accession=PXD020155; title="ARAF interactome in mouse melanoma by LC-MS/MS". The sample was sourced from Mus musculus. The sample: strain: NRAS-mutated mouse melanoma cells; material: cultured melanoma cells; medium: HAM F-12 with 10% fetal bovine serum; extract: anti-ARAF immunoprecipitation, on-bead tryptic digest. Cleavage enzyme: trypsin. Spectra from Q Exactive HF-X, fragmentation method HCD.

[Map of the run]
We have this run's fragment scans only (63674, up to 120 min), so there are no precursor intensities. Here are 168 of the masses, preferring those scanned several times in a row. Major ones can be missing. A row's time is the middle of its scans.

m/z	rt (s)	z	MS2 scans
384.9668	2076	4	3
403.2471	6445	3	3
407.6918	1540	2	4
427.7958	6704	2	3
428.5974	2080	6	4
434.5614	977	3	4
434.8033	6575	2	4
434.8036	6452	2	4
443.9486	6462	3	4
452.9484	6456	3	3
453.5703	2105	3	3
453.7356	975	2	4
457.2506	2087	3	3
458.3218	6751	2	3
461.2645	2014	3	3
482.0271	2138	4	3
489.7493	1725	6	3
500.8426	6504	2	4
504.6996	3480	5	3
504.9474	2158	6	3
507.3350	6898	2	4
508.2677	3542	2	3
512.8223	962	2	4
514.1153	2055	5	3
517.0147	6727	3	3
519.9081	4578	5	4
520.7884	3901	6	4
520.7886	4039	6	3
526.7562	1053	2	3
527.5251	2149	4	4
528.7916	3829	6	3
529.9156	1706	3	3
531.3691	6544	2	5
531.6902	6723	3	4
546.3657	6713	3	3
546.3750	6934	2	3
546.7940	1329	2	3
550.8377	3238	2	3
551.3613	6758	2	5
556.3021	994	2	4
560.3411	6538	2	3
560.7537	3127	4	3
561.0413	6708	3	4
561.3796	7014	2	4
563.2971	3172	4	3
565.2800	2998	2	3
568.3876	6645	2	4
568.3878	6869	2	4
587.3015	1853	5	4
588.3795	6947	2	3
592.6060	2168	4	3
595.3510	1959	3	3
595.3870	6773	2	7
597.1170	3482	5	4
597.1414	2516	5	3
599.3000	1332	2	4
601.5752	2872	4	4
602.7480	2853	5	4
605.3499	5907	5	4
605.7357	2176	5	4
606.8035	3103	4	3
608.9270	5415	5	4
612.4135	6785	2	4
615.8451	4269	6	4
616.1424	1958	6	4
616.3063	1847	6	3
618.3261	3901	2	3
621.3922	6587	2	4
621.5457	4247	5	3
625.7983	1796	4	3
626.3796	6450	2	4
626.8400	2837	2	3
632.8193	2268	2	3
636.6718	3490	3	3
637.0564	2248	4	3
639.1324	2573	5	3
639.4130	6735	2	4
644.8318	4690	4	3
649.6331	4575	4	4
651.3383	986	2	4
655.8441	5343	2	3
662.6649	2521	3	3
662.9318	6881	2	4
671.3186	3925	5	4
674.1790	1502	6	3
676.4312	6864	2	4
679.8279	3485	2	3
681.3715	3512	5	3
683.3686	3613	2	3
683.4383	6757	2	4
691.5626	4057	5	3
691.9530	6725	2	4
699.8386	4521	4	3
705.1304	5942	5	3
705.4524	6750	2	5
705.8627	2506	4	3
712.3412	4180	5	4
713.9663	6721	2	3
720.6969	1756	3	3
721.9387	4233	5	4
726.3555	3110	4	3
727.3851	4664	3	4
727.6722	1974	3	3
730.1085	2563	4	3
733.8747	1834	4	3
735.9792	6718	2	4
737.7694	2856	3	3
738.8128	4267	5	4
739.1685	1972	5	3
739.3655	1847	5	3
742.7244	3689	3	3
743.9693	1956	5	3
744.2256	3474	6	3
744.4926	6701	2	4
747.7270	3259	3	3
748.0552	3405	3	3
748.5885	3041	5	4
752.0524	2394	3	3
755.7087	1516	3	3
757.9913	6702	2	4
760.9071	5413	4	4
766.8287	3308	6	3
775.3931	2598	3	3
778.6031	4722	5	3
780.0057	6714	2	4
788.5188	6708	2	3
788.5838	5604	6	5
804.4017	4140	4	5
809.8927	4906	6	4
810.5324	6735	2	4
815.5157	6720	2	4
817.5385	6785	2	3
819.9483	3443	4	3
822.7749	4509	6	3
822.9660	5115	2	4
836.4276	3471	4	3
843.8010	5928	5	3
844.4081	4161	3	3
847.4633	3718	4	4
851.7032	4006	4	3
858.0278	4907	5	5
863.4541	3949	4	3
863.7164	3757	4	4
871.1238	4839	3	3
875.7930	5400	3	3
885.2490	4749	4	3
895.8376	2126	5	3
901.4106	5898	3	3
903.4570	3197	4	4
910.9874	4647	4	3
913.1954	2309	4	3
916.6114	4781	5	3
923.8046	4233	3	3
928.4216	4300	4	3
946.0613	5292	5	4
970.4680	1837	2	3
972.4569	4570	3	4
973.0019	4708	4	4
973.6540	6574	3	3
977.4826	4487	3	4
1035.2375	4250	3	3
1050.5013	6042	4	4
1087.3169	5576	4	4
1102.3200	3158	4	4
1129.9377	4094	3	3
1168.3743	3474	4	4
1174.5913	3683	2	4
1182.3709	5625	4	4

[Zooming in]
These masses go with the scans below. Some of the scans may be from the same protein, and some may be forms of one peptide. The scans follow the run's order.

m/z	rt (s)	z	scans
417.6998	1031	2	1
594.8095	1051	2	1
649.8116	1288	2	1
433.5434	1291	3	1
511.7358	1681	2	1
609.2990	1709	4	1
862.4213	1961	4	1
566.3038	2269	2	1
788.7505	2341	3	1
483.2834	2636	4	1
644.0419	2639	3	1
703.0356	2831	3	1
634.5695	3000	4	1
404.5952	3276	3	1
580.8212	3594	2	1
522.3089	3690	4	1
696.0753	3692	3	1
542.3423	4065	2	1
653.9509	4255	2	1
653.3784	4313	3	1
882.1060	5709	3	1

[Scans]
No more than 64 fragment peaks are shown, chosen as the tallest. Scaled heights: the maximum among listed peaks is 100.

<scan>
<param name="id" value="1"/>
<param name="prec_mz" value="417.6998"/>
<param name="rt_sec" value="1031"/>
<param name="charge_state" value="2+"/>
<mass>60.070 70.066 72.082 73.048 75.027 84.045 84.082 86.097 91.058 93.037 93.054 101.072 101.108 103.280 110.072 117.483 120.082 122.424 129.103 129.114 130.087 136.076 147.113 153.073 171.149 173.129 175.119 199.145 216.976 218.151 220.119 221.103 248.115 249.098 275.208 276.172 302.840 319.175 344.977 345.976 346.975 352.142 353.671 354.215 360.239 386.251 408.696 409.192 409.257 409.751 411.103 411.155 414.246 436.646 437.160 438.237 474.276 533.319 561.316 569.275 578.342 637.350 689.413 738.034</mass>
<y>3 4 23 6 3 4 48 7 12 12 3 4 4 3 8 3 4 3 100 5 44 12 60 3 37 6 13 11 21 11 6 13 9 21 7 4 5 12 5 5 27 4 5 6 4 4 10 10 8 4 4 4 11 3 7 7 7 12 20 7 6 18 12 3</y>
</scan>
Peak labels:
m/z 147.113: y1+ +K
m/z 218.151: y2+ +A
m/z 438.237: y4+ +GY
m/z 569.275: y5+ +M
m/z 353.671: y6++ +H
m/z 129.103: y1-H2O+
m/z 130.087: y1-NH3+
m/z 248.115: b2-H2O+
m/z 249.098: b2-NH3+
m/z 437.160: b4-NH3+
m/z 101.072: a1+
m/z 408.696: parent-H2O++
m/z 409.192: parent-NH3++
m/z 84.045: Imm-Q-NH3
m/z 84.082: Imm-K-NH3
m/z 101.108: Imm-K
m/z 110.072: Imm-H
m/z 136.076: Imm-Y
Peptide call: QHMGYAK [90%]
Source protein: Luc7-like protein 3 (Luc7l3, Q5SUF2)

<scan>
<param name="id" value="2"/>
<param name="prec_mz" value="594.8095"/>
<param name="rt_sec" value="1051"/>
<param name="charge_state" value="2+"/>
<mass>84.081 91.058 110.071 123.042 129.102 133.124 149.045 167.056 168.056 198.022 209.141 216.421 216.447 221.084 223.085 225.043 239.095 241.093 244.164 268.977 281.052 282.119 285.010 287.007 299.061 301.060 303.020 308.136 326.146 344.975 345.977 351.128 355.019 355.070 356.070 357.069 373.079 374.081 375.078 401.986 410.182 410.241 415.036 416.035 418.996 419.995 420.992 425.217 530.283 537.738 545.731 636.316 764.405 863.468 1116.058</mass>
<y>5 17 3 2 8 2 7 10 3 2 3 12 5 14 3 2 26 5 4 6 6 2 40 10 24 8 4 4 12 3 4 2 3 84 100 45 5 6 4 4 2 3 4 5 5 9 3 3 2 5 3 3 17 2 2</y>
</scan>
Peak labels: none
Peptide call: no confident match

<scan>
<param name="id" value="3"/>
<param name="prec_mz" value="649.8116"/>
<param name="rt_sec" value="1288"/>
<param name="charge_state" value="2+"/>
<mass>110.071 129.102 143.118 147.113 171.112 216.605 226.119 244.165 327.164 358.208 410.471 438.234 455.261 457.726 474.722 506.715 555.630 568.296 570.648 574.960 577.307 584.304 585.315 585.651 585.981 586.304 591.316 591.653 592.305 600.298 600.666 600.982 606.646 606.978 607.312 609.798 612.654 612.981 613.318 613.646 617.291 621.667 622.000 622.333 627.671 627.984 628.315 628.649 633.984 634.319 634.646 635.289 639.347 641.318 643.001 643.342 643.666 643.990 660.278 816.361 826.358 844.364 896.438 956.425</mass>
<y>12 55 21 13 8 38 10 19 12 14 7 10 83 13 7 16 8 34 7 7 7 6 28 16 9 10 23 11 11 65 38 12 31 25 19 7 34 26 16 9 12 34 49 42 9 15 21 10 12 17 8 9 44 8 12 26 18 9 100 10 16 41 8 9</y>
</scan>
Peak labels:
m/z 147.113: y1+ +K
m/z 358.208: y3+ +PN
m/z 455.261: y4+ +P
m/z 639.347: y6+ +PS
m/z 896.438: y9+ +AAD
m/z 660.278: b6+
m/z 844.364: b8+ +PS
m/z 129.102: y1-H2O+
m/z 438.234: y4-NH3+
m/z 826.358: b8-H2O+
m/z 816.361: a8+
Peptide call: MRDAADPSPPNK [90%]
Source protein: WW domain-containing adapter protein with coiled-coil (Wac, Q924H7)

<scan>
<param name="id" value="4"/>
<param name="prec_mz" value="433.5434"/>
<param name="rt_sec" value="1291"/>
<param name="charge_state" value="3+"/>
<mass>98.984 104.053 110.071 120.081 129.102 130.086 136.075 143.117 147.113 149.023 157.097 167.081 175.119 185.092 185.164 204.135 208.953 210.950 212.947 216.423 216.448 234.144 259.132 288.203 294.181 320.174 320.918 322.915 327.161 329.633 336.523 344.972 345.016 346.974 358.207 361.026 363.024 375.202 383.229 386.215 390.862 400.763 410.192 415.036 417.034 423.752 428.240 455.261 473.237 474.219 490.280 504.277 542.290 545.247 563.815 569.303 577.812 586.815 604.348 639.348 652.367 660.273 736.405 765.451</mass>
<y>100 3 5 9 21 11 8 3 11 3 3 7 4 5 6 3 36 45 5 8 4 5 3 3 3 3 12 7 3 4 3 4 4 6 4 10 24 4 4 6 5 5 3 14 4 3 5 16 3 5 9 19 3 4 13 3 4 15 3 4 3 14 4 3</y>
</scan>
Same neutral mass as scan 3, at another charge and at about the same time. Shared peaks include scan 3's b6+, y1+, y3+, y4+ and y6+.
Peak labels:
m/z 147.113: y1+ +K
m/z 358.207: y3+ +PN
m/z 455.261: y4+ +P
m/z 542.290: y5+ +S
m/z 639.348: y6+ +P
m/z 320.174: y6++
m/z 474.219: b4+
m/z 545.247: b5+ +A
m/z 660.273: b6+ +D
m/z 129.102: y1-H2O+
m/z 130.086: y1-NH3+
m/z 104.053: Imm-M
Peptide call: MRDAADPSPPNK [90%]
Source protein: WW domain-containing adapter protein with coiled-coil (Wac, Q924H7)

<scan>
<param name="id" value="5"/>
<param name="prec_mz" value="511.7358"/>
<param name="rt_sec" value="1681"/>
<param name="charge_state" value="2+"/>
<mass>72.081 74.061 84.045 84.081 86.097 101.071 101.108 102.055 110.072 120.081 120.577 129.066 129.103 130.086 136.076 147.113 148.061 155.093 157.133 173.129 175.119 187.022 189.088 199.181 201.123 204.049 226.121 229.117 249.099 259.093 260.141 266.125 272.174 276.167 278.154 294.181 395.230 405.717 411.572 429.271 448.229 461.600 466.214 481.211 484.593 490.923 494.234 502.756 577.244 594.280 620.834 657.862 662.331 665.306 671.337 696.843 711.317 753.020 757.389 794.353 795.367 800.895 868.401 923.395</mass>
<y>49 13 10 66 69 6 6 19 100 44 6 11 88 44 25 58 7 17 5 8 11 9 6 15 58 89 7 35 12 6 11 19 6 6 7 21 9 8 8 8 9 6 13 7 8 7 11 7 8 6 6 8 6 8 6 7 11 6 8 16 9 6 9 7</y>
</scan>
Peak labels:
m/z 147.113: y1+ +K
m/z 278.154: y2+ +M
m/z 466.214: y4+ +GM
m/z 594.280: y5+ +Q
m/z 665.306: y6+ +A
m/z 794.353: y7+ +E
m/z 923.395: y8+ +E
m/z 229.117: b2+ +VE
m/z 129.103: y1-H2O+
m/z 130.086: y1-NH3+
m/z 260.141: y2-H2O+
m/z 577.244: y5-NH3+
m/z 201.123: a2+
m/z 72.081: Imm-V
m/z 84.045: Imm-E-H2O
m/z 84.081: Imm-K-NH3
m/z 101.071: Imm-Q
m/z 101.108: Imm-K
m/z 102.055: Imm-E
Peptide call: VEEAQGMMK [99%]
Source protein: Luc7-like protein 3 (Luc7l3, Q5SUF2)

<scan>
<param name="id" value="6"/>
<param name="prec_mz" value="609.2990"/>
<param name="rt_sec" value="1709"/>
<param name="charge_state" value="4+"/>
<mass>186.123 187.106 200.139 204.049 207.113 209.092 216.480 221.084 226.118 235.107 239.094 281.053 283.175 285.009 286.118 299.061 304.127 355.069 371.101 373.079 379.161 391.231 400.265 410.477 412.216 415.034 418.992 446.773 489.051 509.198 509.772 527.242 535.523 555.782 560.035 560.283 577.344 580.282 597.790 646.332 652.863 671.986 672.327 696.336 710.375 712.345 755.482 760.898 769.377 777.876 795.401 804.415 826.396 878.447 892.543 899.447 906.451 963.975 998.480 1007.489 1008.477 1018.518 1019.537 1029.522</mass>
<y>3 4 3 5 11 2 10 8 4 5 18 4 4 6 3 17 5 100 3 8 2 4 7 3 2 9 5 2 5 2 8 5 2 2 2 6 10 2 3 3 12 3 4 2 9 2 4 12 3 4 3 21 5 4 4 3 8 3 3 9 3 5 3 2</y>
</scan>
Peak labels:
m/z 400.265: y3+ +PRK
m/z 755.482: y7+
m/z 892.543: y8+ +H
m/z 446.773: y8++
m/z 652.863: y12++
m/z 710.375: y13++ +D
m/z 760.898: y14++ +T
m/z 804.415: y15++ +S
m/z 906.451: y17++ +GF
m/z 963.975: y18++ +D
m/z 1007.489: y19++ +S
m/z 671.986: y19+++
m/z 235.107: b2+ +FS
m/z 795.401: y15-H2O++
m/z 998.480: y19-H2O++
m/z 304.127: b3-H2O+
m/z 207.113: a2+
Peptide call: FSSVSDGFSTDSTSHHGGKIPRK [99%]
Source protein: Mediator of RNA polymerase II transcription subunit 13 (Med13, Q5SWW4)

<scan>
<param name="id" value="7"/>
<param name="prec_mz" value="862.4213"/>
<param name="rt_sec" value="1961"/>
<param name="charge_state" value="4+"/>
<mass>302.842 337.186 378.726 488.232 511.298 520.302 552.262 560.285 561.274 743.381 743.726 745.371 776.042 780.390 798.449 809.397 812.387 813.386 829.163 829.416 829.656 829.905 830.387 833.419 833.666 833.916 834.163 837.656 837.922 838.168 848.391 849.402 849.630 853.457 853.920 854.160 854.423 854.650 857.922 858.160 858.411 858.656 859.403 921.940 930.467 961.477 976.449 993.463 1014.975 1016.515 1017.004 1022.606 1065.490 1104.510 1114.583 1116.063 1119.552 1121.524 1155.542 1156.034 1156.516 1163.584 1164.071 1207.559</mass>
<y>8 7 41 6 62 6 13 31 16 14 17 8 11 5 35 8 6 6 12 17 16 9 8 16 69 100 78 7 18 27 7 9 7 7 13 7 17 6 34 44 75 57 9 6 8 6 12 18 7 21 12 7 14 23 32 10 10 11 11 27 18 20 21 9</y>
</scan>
Peak labels:
m/z 378.726: y6++
m/z 1119.552: y9+ +PVS[+79.9663]
m/z 560.285: y9++
m/z 921.940: y15++
m/z 1014.975: y17++ +AD
m/z 1065.490: y18++ +T
m/z 1163.584: y20++ +PV
m/z 776.042: y20+++
m/z 993.463: b10+
m/z 1121.524: b11+ +Q
m/z 561.274: b11++
m/z 745.371: b15++
m/z 511.298: y9-H3PO4++
m/z 849.402: y14-NH3++
m/z 930.467: y16-H3PO4++
m/z 1016.515: y18-H3PO4++
m/z 1114.583: y20-H3PO4++
m/z 848.391: b9-NH3+
m/z 976.449: b10-NH3+
m/z 488.232: b10-H2O++
m/z 1104.510: b11-NH3+
m/z 552.262: b11-H2O++
m/z 858.411: b17-NH3++
m/z 1155.542: b22-H2O++
m/z 1156.034: b22-NH3++
m/z 837.922: parent-H3PO4++++
m/z 857.922: parent-H2O++++
m/z 858.160: parent-NH3++++
m/z 838.168: parent-H3PO4++++ iso1
Peptide call: QGPVSHSATQQPVTADKQQSHDPVS[+79.9663]PRSLQR [75%]; or QGPVSHSATQQPVTADKQQSHDPVSPRS[+79.9663]LQR [10%]; or anything else [15%]
Localization is not certain.
Source protein: WW domain-containing adapter protein with coiled-coil (Wac, Q924H7)

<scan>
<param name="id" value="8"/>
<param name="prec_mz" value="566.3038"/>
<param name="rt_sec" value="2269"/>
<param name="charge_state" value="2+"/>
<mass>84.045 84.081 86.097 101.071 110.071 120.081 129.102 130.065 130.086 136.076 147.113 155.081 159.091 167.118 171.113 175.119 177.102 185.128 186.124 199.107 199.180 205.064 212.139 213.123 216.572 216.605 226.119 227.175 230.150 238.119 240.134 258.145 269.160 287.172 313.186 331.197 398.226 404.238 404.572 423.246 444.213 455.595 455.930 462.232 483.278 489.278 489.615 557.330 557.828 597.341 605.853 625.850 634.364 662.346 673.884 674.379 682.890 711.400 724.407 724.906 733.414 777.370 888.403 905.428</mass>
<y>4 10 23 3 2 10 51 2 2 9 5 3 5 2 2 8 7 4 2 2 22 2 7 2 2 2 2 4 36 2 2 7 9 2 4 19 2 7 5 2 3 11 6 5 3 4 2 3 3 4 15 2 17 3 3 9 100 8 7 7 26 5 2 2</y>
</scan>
Peak labels:
m/z 147.113: y1+ +K
m/z 462.232: y5+
m/z 662.346: y7+ +SL
m/z 777.370: y8+ +D
m/z 905.428: y9+ +Q
m/z 227.175: b2+ +LL
m/z 129.102: y1-H2O+
m/z 130.086: y1-NH3+
m/z 888.403: y9-NH3+
m/z 199.180: a2+
m/z 84.045: Imm-Q-NH3
m/z 84.081: Imm-K-NH3
m/z 86.097: Imm-L/I
m/z 101.071: Imm-Q
Peptide call: LLQDSLGGNSK [90%]
Source protein: Kinesin-like protein KIF3A (Kif3a, P28741)

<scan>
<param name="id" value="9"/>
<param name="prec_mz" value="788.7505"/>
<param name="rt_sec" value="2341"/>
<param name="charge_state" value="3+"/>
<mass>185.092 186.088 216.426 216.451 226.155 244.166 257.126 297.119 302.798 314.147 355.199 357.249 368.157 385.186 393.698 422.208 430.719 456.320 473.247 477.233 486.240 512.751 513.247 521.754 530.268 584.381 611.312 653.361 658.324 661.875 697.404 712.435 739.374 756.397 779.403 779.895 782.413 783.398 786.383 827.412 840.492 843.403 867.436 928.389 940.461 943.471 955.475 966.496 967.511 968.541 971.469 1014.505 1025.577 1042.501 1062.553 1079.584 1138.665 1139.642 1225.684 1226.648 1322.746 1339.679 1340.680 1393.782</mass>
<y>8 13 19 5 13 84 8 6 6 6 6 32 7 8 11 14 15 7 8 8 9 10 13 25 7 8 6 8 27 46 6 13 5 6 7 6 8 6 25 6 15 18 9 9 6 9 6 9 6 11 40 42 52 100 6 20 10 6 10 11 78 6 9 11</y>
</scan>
Peak labels:
m/z 244.166: y2+ +PK
m/z 357.249: y3+ +L
m/z 456.320: y4+ +V
m/z 584.381: y5+ +Q
m/z 712.435: y6+ +Q
m/z 840.492: y7+ +Q
m/z 968.541: y8+ +Q
m/z 1025.577: y9+ +G
m/z 1138.665: y10+ +L
m/z 1225.684: y11+ +S
m/z 1322.746: y12+ +P
m/z 661.875: y12++
m/z 1393.782: y13+ +A
m/z 697.404: y13++
m/z 473.247: b4+
m/z 530.268: b5+ +G
m/z 658.324: b6+ +Q
m/z 786.383: b7+ +Q
m/z 393.698: b7++
m/z 843.403: b8+ +G
m/z 422.208: b8++
m/z 971.469: b9+ +Q
m/z 486.240: b9++
m/z 1042.501: b10+ +A
m/z 521.754: b10++
m/z 1339.679: b13+ +PSL
m/z 226.155: y2-H2O+
m/z 653.361: y12-NH3++
m/z 513.247: b5-NH3+
m/z 257.126: b5-NH3++
m/z 385.186: b7-NH3++
m/z 477.233: b9-H2O++
m/z 512.751: b10-H2O++
m/z 943.471: a9+
m/z 1014.505: a10+
m/z 185.092: int(PS)
m/z 186.088: int(GQ)
m/z 314.147: int(GQQ)
m/z 355.199: int(PSLG)
m/z 611.312: int(PSLGQQ)
m/z 1340.680: b13+ iso1
Peptide call: TRNTGQQGQAPSLGQQQQVLPK [99%]
Source protein: Mediator of RNA polymerase II transcription subunit 13 (Med13, Q5SWW4)

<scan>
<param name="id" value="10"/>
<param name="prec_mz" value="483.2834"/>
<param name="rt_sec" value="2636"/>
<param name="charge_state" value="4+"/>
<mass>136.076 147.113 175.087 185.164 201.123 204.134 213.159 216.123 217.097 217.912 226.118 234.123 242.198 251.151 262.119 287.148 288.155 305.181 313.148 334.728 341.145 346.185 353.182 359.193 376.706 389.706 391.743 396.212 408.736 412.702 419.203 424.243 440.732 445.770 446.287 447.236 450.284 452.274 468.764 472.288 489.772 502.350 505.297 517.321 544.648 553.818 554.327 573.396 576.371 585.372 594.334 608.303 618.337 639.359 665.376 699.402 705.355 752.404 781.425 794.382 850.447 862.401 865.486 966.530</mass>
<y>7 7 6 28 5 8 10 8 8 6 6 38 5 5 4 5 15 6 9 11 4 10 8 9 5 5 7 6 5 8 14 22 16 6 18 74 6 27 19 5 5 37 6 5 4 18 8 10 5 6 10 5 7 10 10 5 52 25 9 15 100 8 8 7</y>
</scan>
Peak labels:
m/z 147.113: y1+ +K
m/z 594.334: y4+ +YQR
m/z 665.376: y5+ +A
m/z 752.404: y6+ +S
m/z 376.706: y6++
m/z 865.486: y7+ +L
m/z 966.530: y8+ +T
m/z 639.359: y11++ +PTI
m/z 213.159: b2+ +VL
m/z 424.243: y7-H2O++
m/z 185.164: a2+
m/z 136.076: Imm-Y
Peptide call: VLSPQKPTITLSAYQRK [99%]
Source protein: Nuclear pore complex protein Nup88 (Nup88, Q8CEC0)

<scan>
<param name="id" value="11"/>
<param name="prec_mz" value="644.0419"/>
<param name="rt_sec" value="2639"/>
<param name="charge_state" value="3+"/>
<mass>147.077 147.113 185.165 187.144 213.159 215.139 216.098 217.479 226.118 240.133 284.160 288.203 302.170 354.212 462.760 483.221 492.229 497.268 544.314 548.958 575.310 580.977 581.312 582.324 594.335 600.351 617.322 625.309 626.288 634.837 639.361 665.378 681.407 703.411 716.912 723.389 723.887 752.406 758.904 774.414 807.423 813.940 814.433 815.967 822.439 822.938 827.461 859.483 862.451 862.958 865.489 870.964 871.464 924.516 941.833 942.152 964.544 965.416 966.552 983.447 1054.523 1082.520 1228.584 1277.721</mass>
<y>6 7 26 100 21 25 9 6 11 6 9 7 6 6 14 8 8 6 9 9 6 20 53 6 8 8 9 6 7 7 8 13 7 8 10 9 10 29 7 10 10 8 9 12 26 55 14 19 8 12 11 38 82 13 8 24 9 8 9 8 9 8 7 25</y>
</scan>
Same neutral mass as scan 10, in a different charge state and at about the same time. The peaks in common include that scan's b2+, y1+, y4+, y5+, y6+, y7+ and y11++.
Peak labels:
m/z 147.113: y1+ +K
m/z 594.335: y4+ +YQR
m/z 665.378: y5+ +A
m/z 752.406: y6+ +S
m/z 865.489: y7+ +L
m/z 1277.721: y11+
m/z 639.361: y11++
m/z 703.411: y12++ +K
m/z 815.967: y14++ +PQ
m/z 544.314: y14+++
m/z 859.483: y15++ +S
m/z 213.159: b2+ +VL
m/z 582.324: y10-NH3++
m/z 185.165: a2+
m/z 284.160: int(TLS-H2O)
m/z 302.170: int(TLS)
m/z 354.212: int(PQK)
Peptide call: VLSPQKPTITLSAYQRK [99%]
Source protein: Nuclear pore complex protein Nup88 (Nup88, Q8CEC0)

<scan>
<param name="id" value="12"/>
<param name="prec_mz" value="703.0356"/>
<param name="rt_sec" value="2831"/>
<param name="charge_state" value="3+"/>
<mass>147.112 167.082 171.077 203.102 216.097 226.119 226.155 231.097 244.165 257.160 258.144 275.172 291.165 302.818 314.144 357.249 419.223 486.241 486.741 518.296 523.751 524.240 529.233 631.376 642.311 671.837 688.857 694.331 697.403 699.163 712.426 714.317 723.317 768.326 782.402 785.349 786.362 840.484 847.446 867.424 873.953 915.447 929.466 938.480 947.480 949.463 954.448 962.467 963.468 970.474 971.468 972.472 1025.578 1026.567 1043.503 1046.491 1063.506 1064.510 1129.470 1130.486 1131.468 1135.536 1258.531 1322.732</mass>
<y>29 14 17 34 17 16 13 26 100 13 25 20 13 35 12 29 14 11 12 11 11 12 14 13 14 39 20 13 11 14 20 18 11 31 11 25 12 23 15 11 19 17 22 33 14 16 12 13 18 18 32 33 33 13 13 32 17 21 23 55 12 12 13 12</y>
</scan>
Relative to scan 9, the neutral mass is about 257.14 Da lighter. Shared peaks include scan 9's y2+, y3+, y6+, y7+, y9+, y12+ and y13++. Shifted by that mass: scan 9's b4+ to 216.097 (b2+ here), b7+ to 529.233 (b5+ here), b9+ to 714.317 (b7+ here), b10+ to 785.349 (b8+ here).
Peak labels:
m/z 147.112: y1+ +K
m/z 244.165: y2+ +P
m/z 357.249: y3+ +L
m/z 712.426: y6+ +QQV
m/z 840.484: y7+ +Q
m/z 1025.578: y9+ +GQ
m/z 1322.732: y12+ +PSL
m/z 697.403: y13++ +A
m/z 216.097: b2+ +NT
m/z 529.233: b5+ +GQQ
m/z 714.317: b7+ +GQ
m/z 785.349: b8+ +A
m/z 226.155: y2-H2O+
m/z 768.326: b8-NH3+
m/z 1064.510: b11-H2O+
m/z 258.144: int(SLG)
m/z 314.144: int(GQQ)
Peptide call: NTGQQGQAPSLGQQQQVLPK [99%]
Source protein: Mediator of RNA polymerase II transcription subunit 13 (Med13, Q5SWW4)

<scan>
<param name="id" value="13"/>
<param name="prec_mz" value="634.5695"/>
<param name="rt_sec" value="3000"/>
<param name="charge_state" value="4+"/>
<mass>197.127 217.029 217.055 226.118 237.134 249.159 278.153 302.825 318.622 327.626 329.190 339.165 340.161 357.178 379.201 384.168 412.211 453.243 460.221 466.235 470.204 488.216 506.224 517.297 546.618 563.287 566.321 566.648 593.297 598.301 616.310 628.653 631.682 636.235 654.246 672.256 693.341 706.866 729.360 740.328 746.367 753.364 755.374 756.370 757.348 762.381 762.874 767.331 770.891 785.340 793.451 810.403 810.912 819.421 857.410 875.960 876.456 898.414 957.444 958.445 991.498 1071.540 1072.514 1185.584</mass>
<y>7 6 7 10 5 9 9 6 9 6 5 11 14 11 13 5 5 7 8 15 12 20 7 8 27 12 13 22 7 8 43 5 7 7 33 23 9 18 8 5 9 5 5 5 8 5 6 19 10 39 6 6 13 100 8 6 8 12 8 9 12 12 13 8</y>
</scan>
Peak labels:
m/z 756.370: y6+
m/z 857.410: y7+ +T
m/z 1072.514: y9+ +SQ
m/z 1185.584: y10+ +L
m/z 593.297: y10++
m/z 706.866: y12++ +NI
m/z 770.891: y13++ +Q
m/z 819.421: y14++ +P
m/z 546.618: y14+++
m/z 875.960: y15++ +L
m/z 672.256: b7+
m/z 785.340: b8+ +L
m/z 898.414: b9+ +L
m/z 762.381: y13-NH3++
m/z 810.403: y14-H2O++
m/z 810.912: y14-NH3++
m/z 654.246: b7-H2O+
m/z 327.626: b7-H2O++
m/z 767.331: b8-H2O+
m/z 384.168: b8-H2O++
m/z 1071.540: b20-H2O++
m/z 757.348: a8+
m/z 226.118: int(PQ)
m/z 340.161: int(PQN)
m/z 453.243: int(LPQN)
m/z 876.456: y15++ iso1
Peptide call: HSSDASSLLPQNILSQTSRHNDK [90%]
Source protein: WW domain-containing adapter protein with coiled-coil (Wac, Q924H7)

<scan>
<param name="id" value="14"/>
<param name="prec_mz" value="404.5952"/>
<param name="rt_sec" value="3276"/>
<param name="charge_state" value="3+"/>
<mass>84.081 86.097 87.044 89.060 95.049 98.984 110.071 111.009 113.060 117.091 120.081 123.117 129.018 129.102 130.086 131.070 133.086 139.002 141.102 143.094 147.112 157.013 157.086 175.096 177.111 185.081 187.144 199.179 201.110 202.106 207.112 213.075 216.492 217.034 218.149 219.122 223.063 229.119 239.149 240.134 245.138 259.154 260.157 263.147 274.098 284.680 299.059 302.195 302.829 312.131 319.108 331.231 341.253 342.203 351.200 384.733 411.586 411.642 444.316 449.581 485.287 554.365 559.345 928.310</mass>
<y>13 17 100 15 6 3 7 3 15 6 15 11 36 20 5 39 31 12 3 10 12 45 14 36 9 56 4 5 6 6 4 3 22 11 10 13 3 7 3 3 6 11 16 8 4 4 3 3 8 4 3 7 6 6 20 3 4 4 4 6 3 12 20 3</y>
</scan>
Peak labels:
m/z 147.112: y1+ +K
m/z 218.149: y2+ +A
m/z 331.231: y3+ +L
m/z 444.316: y4+ +L
m/z 559.345: y5+ +D
m/z 341.253: b3+ +KVI
m/z 554.365: b6+ +VGG
m/z 384.733: b8++ +VD
m/z 129.102: y1-H2O+
m/z 130.086: y1-NH3+
m/z 84.081: Imm-K-NH3
m/z 86.097: Imm-L/I
Peptide call: KVIVGGVDLLAK [90%]
Source protein: Kinesin-like protein KIF3A (Kif3a, P28741)

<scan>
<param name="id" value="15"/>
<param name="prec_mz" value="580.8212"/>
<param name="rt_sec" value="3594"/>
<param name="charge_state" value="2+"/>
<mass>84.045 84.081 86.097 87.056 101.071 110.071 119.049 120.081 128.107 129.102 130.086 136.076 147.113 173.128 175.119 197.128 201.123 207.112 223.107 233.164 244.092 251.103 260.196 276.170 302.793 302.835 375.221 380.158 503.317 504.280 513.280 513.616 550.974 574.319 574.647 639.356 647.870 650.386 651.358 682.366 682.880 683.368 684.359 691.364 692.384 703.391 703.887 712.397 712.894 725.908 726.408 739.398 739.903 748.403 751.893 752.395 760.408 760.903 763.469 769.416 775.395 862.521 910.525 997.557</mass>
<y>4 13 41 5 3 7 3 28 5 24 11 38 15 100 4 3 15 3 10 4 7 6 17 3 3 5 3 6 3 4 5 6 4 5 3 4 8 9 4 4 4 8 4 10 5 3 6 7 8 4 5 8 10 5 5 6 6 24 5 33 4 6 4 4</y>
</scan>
Peak labels:
m/z 147.113: y1+ +K
m/z 260.196: y2+ +L
m/z 375.221: y3+ +D
m/z 503.317: y4+ +K
m/z 650.386: y5+ +F
m/z 763.469: y6+ +L
m/z 910.525: y7+ +F
m/z 997.557: y8+ +S
m/z 251.103: b2+ +YS
m/z 129.102: y1-H2O+
m/z 130.086: y1-NH3+
m/z 380.158: b3-H2O+
m/z 223.107: a2+
m/z 504.280: int(LFKD)
m/z 84.081: Imm-K-NH3
m/z 86.097: Imm-L/I
m/z 120.081: Imm-F
m/z 136.076: Imm-Y
Peptide call: YSFLFKDLK [99%]
Source protein: C3H1-type domain-containing protein (Zc3h7a, Q3UBH9)

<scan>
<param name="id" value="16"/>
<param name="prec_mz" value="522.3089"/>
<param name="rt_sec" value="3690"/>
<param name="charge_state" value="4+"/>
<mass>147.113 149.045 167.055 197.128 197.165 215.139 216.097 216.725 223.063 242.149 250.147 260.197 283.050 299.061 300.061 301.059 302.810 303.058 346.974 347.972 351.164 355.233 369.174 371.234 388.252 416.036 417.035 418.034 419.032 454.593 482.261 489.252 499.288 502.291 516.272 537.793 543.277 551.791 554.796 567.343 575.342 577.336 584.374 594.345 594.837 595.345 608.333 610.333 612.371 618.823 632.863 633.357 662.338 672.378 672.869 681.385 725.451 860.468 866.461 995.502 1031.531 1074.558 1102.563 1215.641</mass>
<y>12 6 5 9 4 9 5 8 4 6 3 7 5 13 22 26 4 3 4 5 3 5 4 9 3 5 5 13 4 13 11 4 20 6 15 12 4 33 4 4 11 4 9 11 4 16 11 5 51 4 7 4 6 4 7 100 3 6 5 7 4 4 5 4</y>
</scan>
Peak labels:
m/z 147.113: y1+ +K
m/z 260.197: y2+ +I
m/z 502.291: y5+ +GNA
m/z 575.342: y10++
m/z 632.863: y11++ +D
m/z 681.385: y12++ +P
m/z 454.593: y12+++
m/z 499.288: b4+
m/z 250.147: b4++
m/z 612.371: b5+ +L
m/z 725.451: b6+ +I
m/z 672.378: y12-H2O++
m/z 672.869: y12-NH3++
m/z 482.261: b4-NH3+
m/z 595.345: b5-NH3+
m/z 584.374: a5+
m/z 242.149: int(LQ)
m/z 355.233: int(LQL)
m/z 610.333: int(PDQLR)
Peptide call: KELQLIPDQLRHLGNAIK [99%]
Source protein: Nuclear pore complex protein Nup88 (Nup88, Q8CEC0)

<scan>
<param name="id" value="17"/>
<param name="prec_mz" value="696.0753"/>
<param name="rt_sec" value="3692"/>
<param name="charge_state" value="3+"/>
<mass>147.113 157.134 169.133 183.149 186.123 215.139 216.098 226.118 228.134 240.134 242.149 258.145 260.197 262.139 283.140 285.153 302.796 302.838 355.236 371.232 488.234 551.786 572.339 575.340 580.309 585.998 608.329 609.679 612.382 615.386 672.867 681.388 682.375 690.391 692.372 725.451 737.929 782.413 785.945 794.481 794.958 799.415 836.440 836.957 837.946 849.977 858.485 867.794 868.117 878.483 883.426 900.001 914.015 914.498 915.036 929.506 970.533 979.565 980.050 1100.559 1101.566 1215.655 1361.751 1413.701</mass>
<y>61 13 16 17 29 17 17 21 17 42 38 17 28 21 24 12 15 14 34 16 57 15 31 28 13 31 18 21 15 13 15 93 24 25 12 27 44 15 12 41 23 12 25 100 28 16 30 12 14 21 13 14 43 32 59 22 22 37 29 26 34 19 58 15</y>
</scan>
Same neutral mass as scan 16, in a different charge state and at about the same time. Shared peaks include that scan's b5+, b6+, y1+, y2+, y10++ and y12++.
Peak labels:
m/z 147.113: y1+ +K
m/z 260.197: y2+ +I
m/z 615.386: y6+
m/z 575.340: y10++
m/z 1361.751: y12+ +PD
m/z 681.388: y12++
m/z 737.929: y13++ +I
m/z 794.481: y14++ +L
m/z 858.485: y15++ +Q
m/z 915.036: y16++ +L
m/z 979.565: y17++ +E
m/z 258.145: b2+ +KE
m/z 371.232: b3+ +L
m/z 612.382: b5+ +QL
m/z 725.451: b6+ +I
m/z 878.483: b15++
m/z 914.015: b16++ +A
m/z 672.867: y12-NH3++
m/z 785.945: y14-NH3++
m/z 849.977: y15-NH3++
m/z 240.134: b2-H2O+
m/z 690.391: parent-NH3+++
m/z 242.149: int(LQ)
m/z 285.153: int(LGN)
m/z 355.236: int(LQL)
Peptide call: KELQLIPDQLRHLGNAIK [99%]
Source protein: Nuclear pore complex protein Nup88 (Nup88, Q8CEC0)

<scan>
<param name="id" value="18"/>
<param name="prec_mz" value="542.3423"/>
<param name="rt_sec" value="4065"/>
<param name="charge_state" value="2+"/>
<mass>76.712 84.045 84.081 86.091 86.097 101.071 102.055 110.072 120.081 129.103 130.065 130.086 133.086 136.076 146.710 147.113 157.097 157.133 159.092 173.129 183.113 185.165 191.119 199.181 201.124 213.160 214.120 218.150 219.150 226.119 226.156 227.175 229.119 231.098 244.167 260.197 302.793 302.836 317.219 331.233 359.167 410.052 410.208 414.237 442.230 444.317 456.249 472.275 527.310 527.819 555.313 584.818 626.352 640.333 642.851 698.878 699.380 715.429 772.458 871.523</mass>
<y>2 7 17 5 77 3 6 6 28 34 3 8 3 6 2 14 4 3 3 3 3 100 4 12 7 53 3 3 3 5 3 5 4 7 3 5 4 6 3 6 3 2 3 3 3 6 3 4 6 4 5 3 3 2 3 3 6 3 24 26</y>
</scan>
Relative to scan 14, the neutral mass is about 128.09 Da lighter. The peaks in common include scan 14's y1+, y2+, y3+ and y4+. Shifted by that mass: that scan's b3+ to 213.160 (b2+ here).
Peak labels:
m/z 147.113: y1+ +K
m/z 218.150: y2+ +A
m/z 331.233: y3+ +L
m/z 444.317: y4+ +L
m/z 715.429: y7+ +GVD
m/z 772.458: y8+ +G
m/z 871.523: y9+ +V
m/z 213.160: b2+ +VI
m/z 129.103: y1-H2O+
m/z 130.086: y1-NH3+
m/z 201.124: y2-NH3+
m/z 185.165: a2+
m/z 157.097: int(VG)
m/z 199.181: int(LL-CO)
m/z 214.120: int(VGG)
m/z 227.175: int(LL)
m/z 229.119: int(DL)
m/z 84.081: Imm-K-NH3
m/z 86.097: Imm-L/I
Peptide call: VIVGGVDLLAK [99%]
Source protein: Kinesin-like protein KIF3A (Kif3a, P28741)

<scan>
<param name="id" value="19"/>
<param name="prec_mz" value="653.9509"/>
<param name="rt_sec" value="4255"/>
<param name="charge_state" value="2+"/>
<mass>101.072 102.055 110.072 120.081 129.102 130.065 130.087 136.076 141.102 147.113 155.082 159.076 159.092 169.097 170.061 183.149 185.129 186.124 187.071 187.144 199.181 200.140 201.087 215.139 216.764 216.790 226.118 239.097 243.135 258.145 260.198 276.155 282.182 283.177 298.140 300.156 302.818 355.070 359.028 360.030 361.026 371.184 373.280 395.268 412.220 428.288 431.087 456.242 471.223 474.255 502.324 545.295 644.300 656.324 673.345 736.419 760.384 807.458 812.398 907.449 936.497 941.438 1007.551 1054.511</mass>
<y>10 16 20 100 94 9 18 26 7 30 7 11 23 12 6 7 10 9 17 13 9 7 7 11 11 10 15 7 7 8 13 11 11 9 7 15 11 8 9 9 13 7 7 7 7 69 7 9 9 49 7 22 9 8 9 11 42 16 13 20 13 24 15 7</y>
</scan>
Peak labels:
m/z 147.113: y1+ +K
m/z 260.198: y2+ +L
m/z 373.280: y3+ +I
m/z 129.102: y1-H2O+
m/z 130.087: y1-NH3+
m/z 101.072: Imm-Q
Peptide call: KLVPQLVRILK [25%]; or anything else [75%]
Source protein: AP-1 complex subunit gamma-1 (Ap1g1, P22892), if the peptide is right
Likely also present: WDKVDPAELFSQAPTEK (3+), giving y2+ 276.155, y4+ 474.255, y5+ 545.295, b5+ 644.300, y7+ 760.384, b7+ 812.398, y8+ 907.449, b8+ 941.438

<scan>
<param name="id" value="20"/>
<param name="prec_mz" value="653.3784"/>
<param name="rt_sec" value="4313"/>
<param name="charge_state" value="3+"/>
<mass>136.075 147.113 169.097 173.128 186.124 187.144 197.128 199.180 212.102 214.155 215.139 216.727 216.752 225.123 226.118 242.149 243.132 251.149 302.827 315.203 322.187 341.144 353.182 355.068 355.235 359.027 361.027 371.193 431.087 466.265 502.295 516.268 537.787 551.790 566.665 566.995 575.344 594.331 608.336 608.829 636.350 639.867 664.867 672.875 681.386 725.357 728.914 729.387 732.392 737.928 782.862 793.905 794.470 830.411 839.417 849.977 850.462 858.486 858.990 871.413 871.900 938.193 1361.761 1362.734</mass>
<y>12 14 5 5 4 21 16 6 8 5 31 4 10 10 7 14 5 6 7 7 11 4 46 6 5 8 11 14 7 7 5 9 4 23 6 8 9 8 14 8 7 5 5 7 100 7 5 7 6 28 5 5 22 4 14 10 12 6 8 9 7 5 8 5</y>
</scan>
Against scan 17, the neutral mass is about 128.09 Da lighter. Shared peaks include scan 17's y1+, y10++, y12+, y12++, y13++, y14++ and y15++. Moved by the same mass, divided by the ion's charge: scan 17's b16++ to 849.977 (b15++ here).
Peak labels:
m/z 147.113: y1+ +K
m/z 502.295: y5+
m/z 575.344: y10++
m/z 1361.761: y12+ +PD
m/z 681.386: y12++
m/z 737.928: y13++ +I
m/z 794.470: y14++ +L
m/z 858.486: y15++ +Q
m/z 243.132: b2+ +EL
m/z 371.193: b3+ +Q
m/z 728.914: b12++
m/z 849.977: b15++ +GNA
m/z 672.875: y12-NH3++
m/z 225.123: b2-H2O+
m/z 353.182: b3-H2O+
m/z 466.265: b4-H2O+
m/z 215.139: a2+
m/z 214.155: int(LQ-CO)
m/z 242.149: int(LQ)
m/z 251.149: int(HL)
m/z 341.144: int(PDQ)
m/z 355.235: int(LQL)
m/z 858.990: y15++ iso1
Peptide call: ELQLIPDQLRHLGNAIK [99%]
Source protein: Nuclear pore complex protein Nup88 (Nup88, Q8CEC0)

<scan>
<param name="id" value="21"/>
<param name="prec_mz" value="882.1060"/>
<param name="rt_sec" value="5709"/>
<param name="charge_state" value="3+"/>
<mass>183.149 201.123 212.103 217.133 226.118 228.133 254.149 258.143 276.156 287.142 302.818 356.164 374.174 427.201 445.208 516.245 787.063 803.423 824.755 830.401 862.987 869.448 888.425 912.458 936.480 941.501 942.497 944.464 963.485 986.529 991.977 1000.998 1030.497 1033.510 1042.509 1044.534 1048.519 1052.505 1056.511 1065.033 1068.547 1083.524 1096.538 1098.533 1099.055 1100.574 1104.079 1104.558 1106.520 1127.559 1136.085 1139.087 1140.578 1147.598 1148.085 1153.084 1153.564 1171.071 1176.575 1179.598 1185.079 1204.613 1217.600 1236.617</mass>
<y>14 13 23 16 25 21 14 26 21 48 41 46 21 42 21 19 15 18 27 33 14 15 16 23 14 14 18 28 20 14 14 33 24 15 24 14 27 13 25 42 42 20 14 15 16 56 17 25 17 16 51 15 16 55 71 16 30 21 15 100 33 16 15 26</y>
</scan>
Peak labels:
m/z 276.156: y2+ +EK
m/z 942.497: y8+
m/z 830.401: y14++
m/z 944.464: y16++ +LD
m/z 1000.998: y17++ +L
m/z 1065.033: y18++ +Q
m/z 1100.574: y19++ +A
m/z 1136.085: y20++ +A
m/z 1179.598: y21++ +S
m/z 287.142: b2+ +[+42.0106]-MI
m/z 374.174: b3+ +S
m/z 445.208: b4+ +A
m/z 516.245: b5+ +A
m/z 1127.559: b20++
m/z 1185.079: b21++ +D
m/z 258.143: y2-H2O+
m/z 912.458: y16-CH4SO++
m/z 1056.511: y18-NH3++
m/z 1068.547: y19-CH4SO++
m/z 1171.071: y21-NH3++
m/z 356.164: b3-H2O+
m/z 427.201: b4-H2O+
m/z 1096.538: b10-H2O+
m/z 1176.575: b21-NH3++
m/z 201.123: int(IS)
m/z 228.133: int(NL)
Peptide call: [+42.0106]-MISAAQLLDELM[+15.9949]GRDRNLAPDEK [90%]
Source protein: Luc7-like protein 3 (Luc7l3, Q5SUF2)

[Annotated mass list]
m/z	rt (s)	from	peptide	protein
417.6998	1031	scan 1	QHMGYAK	Luc7l3
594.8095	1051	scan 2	unknown	-
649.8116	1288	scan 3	MRDAADPSPPNK	Wac
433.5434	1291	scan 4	MRDAADPSPPNK	Wac
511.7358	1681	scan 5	VEEAQGMMK	Luc7l3
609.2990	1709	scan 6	FSSVSDGFSTDSTSHHGGKIPRK	Med13
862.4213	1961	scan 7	QGPVSHSATQQPVTADKQQSHDPVS[+79.9663]PRSLQR (site uncertain)	Wac
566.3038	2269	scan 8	LLQDSLGGNSK	Kif3a
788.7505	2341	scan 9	TRNTGQQGQAPSLGQQQQVLPK	Med13
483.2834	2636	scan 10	VLSPQKPTITLSAYQRK	Nup88
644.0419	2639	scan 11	VLSPQKPTITLSAYQRK	Nup88
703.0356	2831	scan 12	NTGQQGQAPSLGQQQQVLPK	Med13
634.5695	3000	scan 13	HSSDASSLLPQNILSQTSRHNDK	Wac
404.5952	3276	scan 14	KVIVGGVDLLAK	Kif3a
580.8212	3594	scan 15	YSFLFKDLK	Zc3h7a
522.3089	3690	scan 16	KELQLIPDQLRHLGNAIK	Nup88
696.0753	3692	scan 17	KELQLIPDQLRHLGNAIK	Nup88
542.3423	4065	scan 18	VIVGGVDLLAK	Kif3a
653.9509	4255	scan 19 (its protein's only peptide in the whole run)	KLVPQLVRILK (only a guess)	Ap1g1, if the peptide is right (rests on one peptide)
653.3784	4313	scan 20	ELQLIPDQLRHLGNAIK	Nup88
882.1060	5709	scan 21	[+42.0106]-MISAAQLLDELM[+15.9949]GRDRNLAPDEK	Luc7l3

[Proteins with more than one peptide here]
- Scans 1, 5 and 21: 3 peptides of Luc7-like protein 3 (Luc7l3, Q5SUF2). These scans cover residues 1-23, 152-160 and 216-222 of its 432 residues.
- Scans 3, 4, 7 and 13: 3 peptides of WW domain-containing adapter protein with coiled-coil (Wac, Q924H7). These scans cover residues 46-57, 208-230 and 487-517 of its 646 residues.
- Scans 6, 9 and 12: 3 peptides of Mediator of RNA polymerase II transcription subunit 13 (Med13, Q5SWW4). These scans cover residues 348-370 and 434-455 of its 2171 residues.
- Scans 8, 14 and 18: 3 peptides of Kinesin-like protein KIF3A (Kif3a, P28741). These scans cover residues 305-315 and 480-491 of its 701 residues.
- Scans 10, 11, 16, 17 and 20: 3 peptides of Nuclear pore complex protein Nup88 (Nup88, Q8CEC0). These scans cover residues 675-692 and 708-724 of its 753 residues.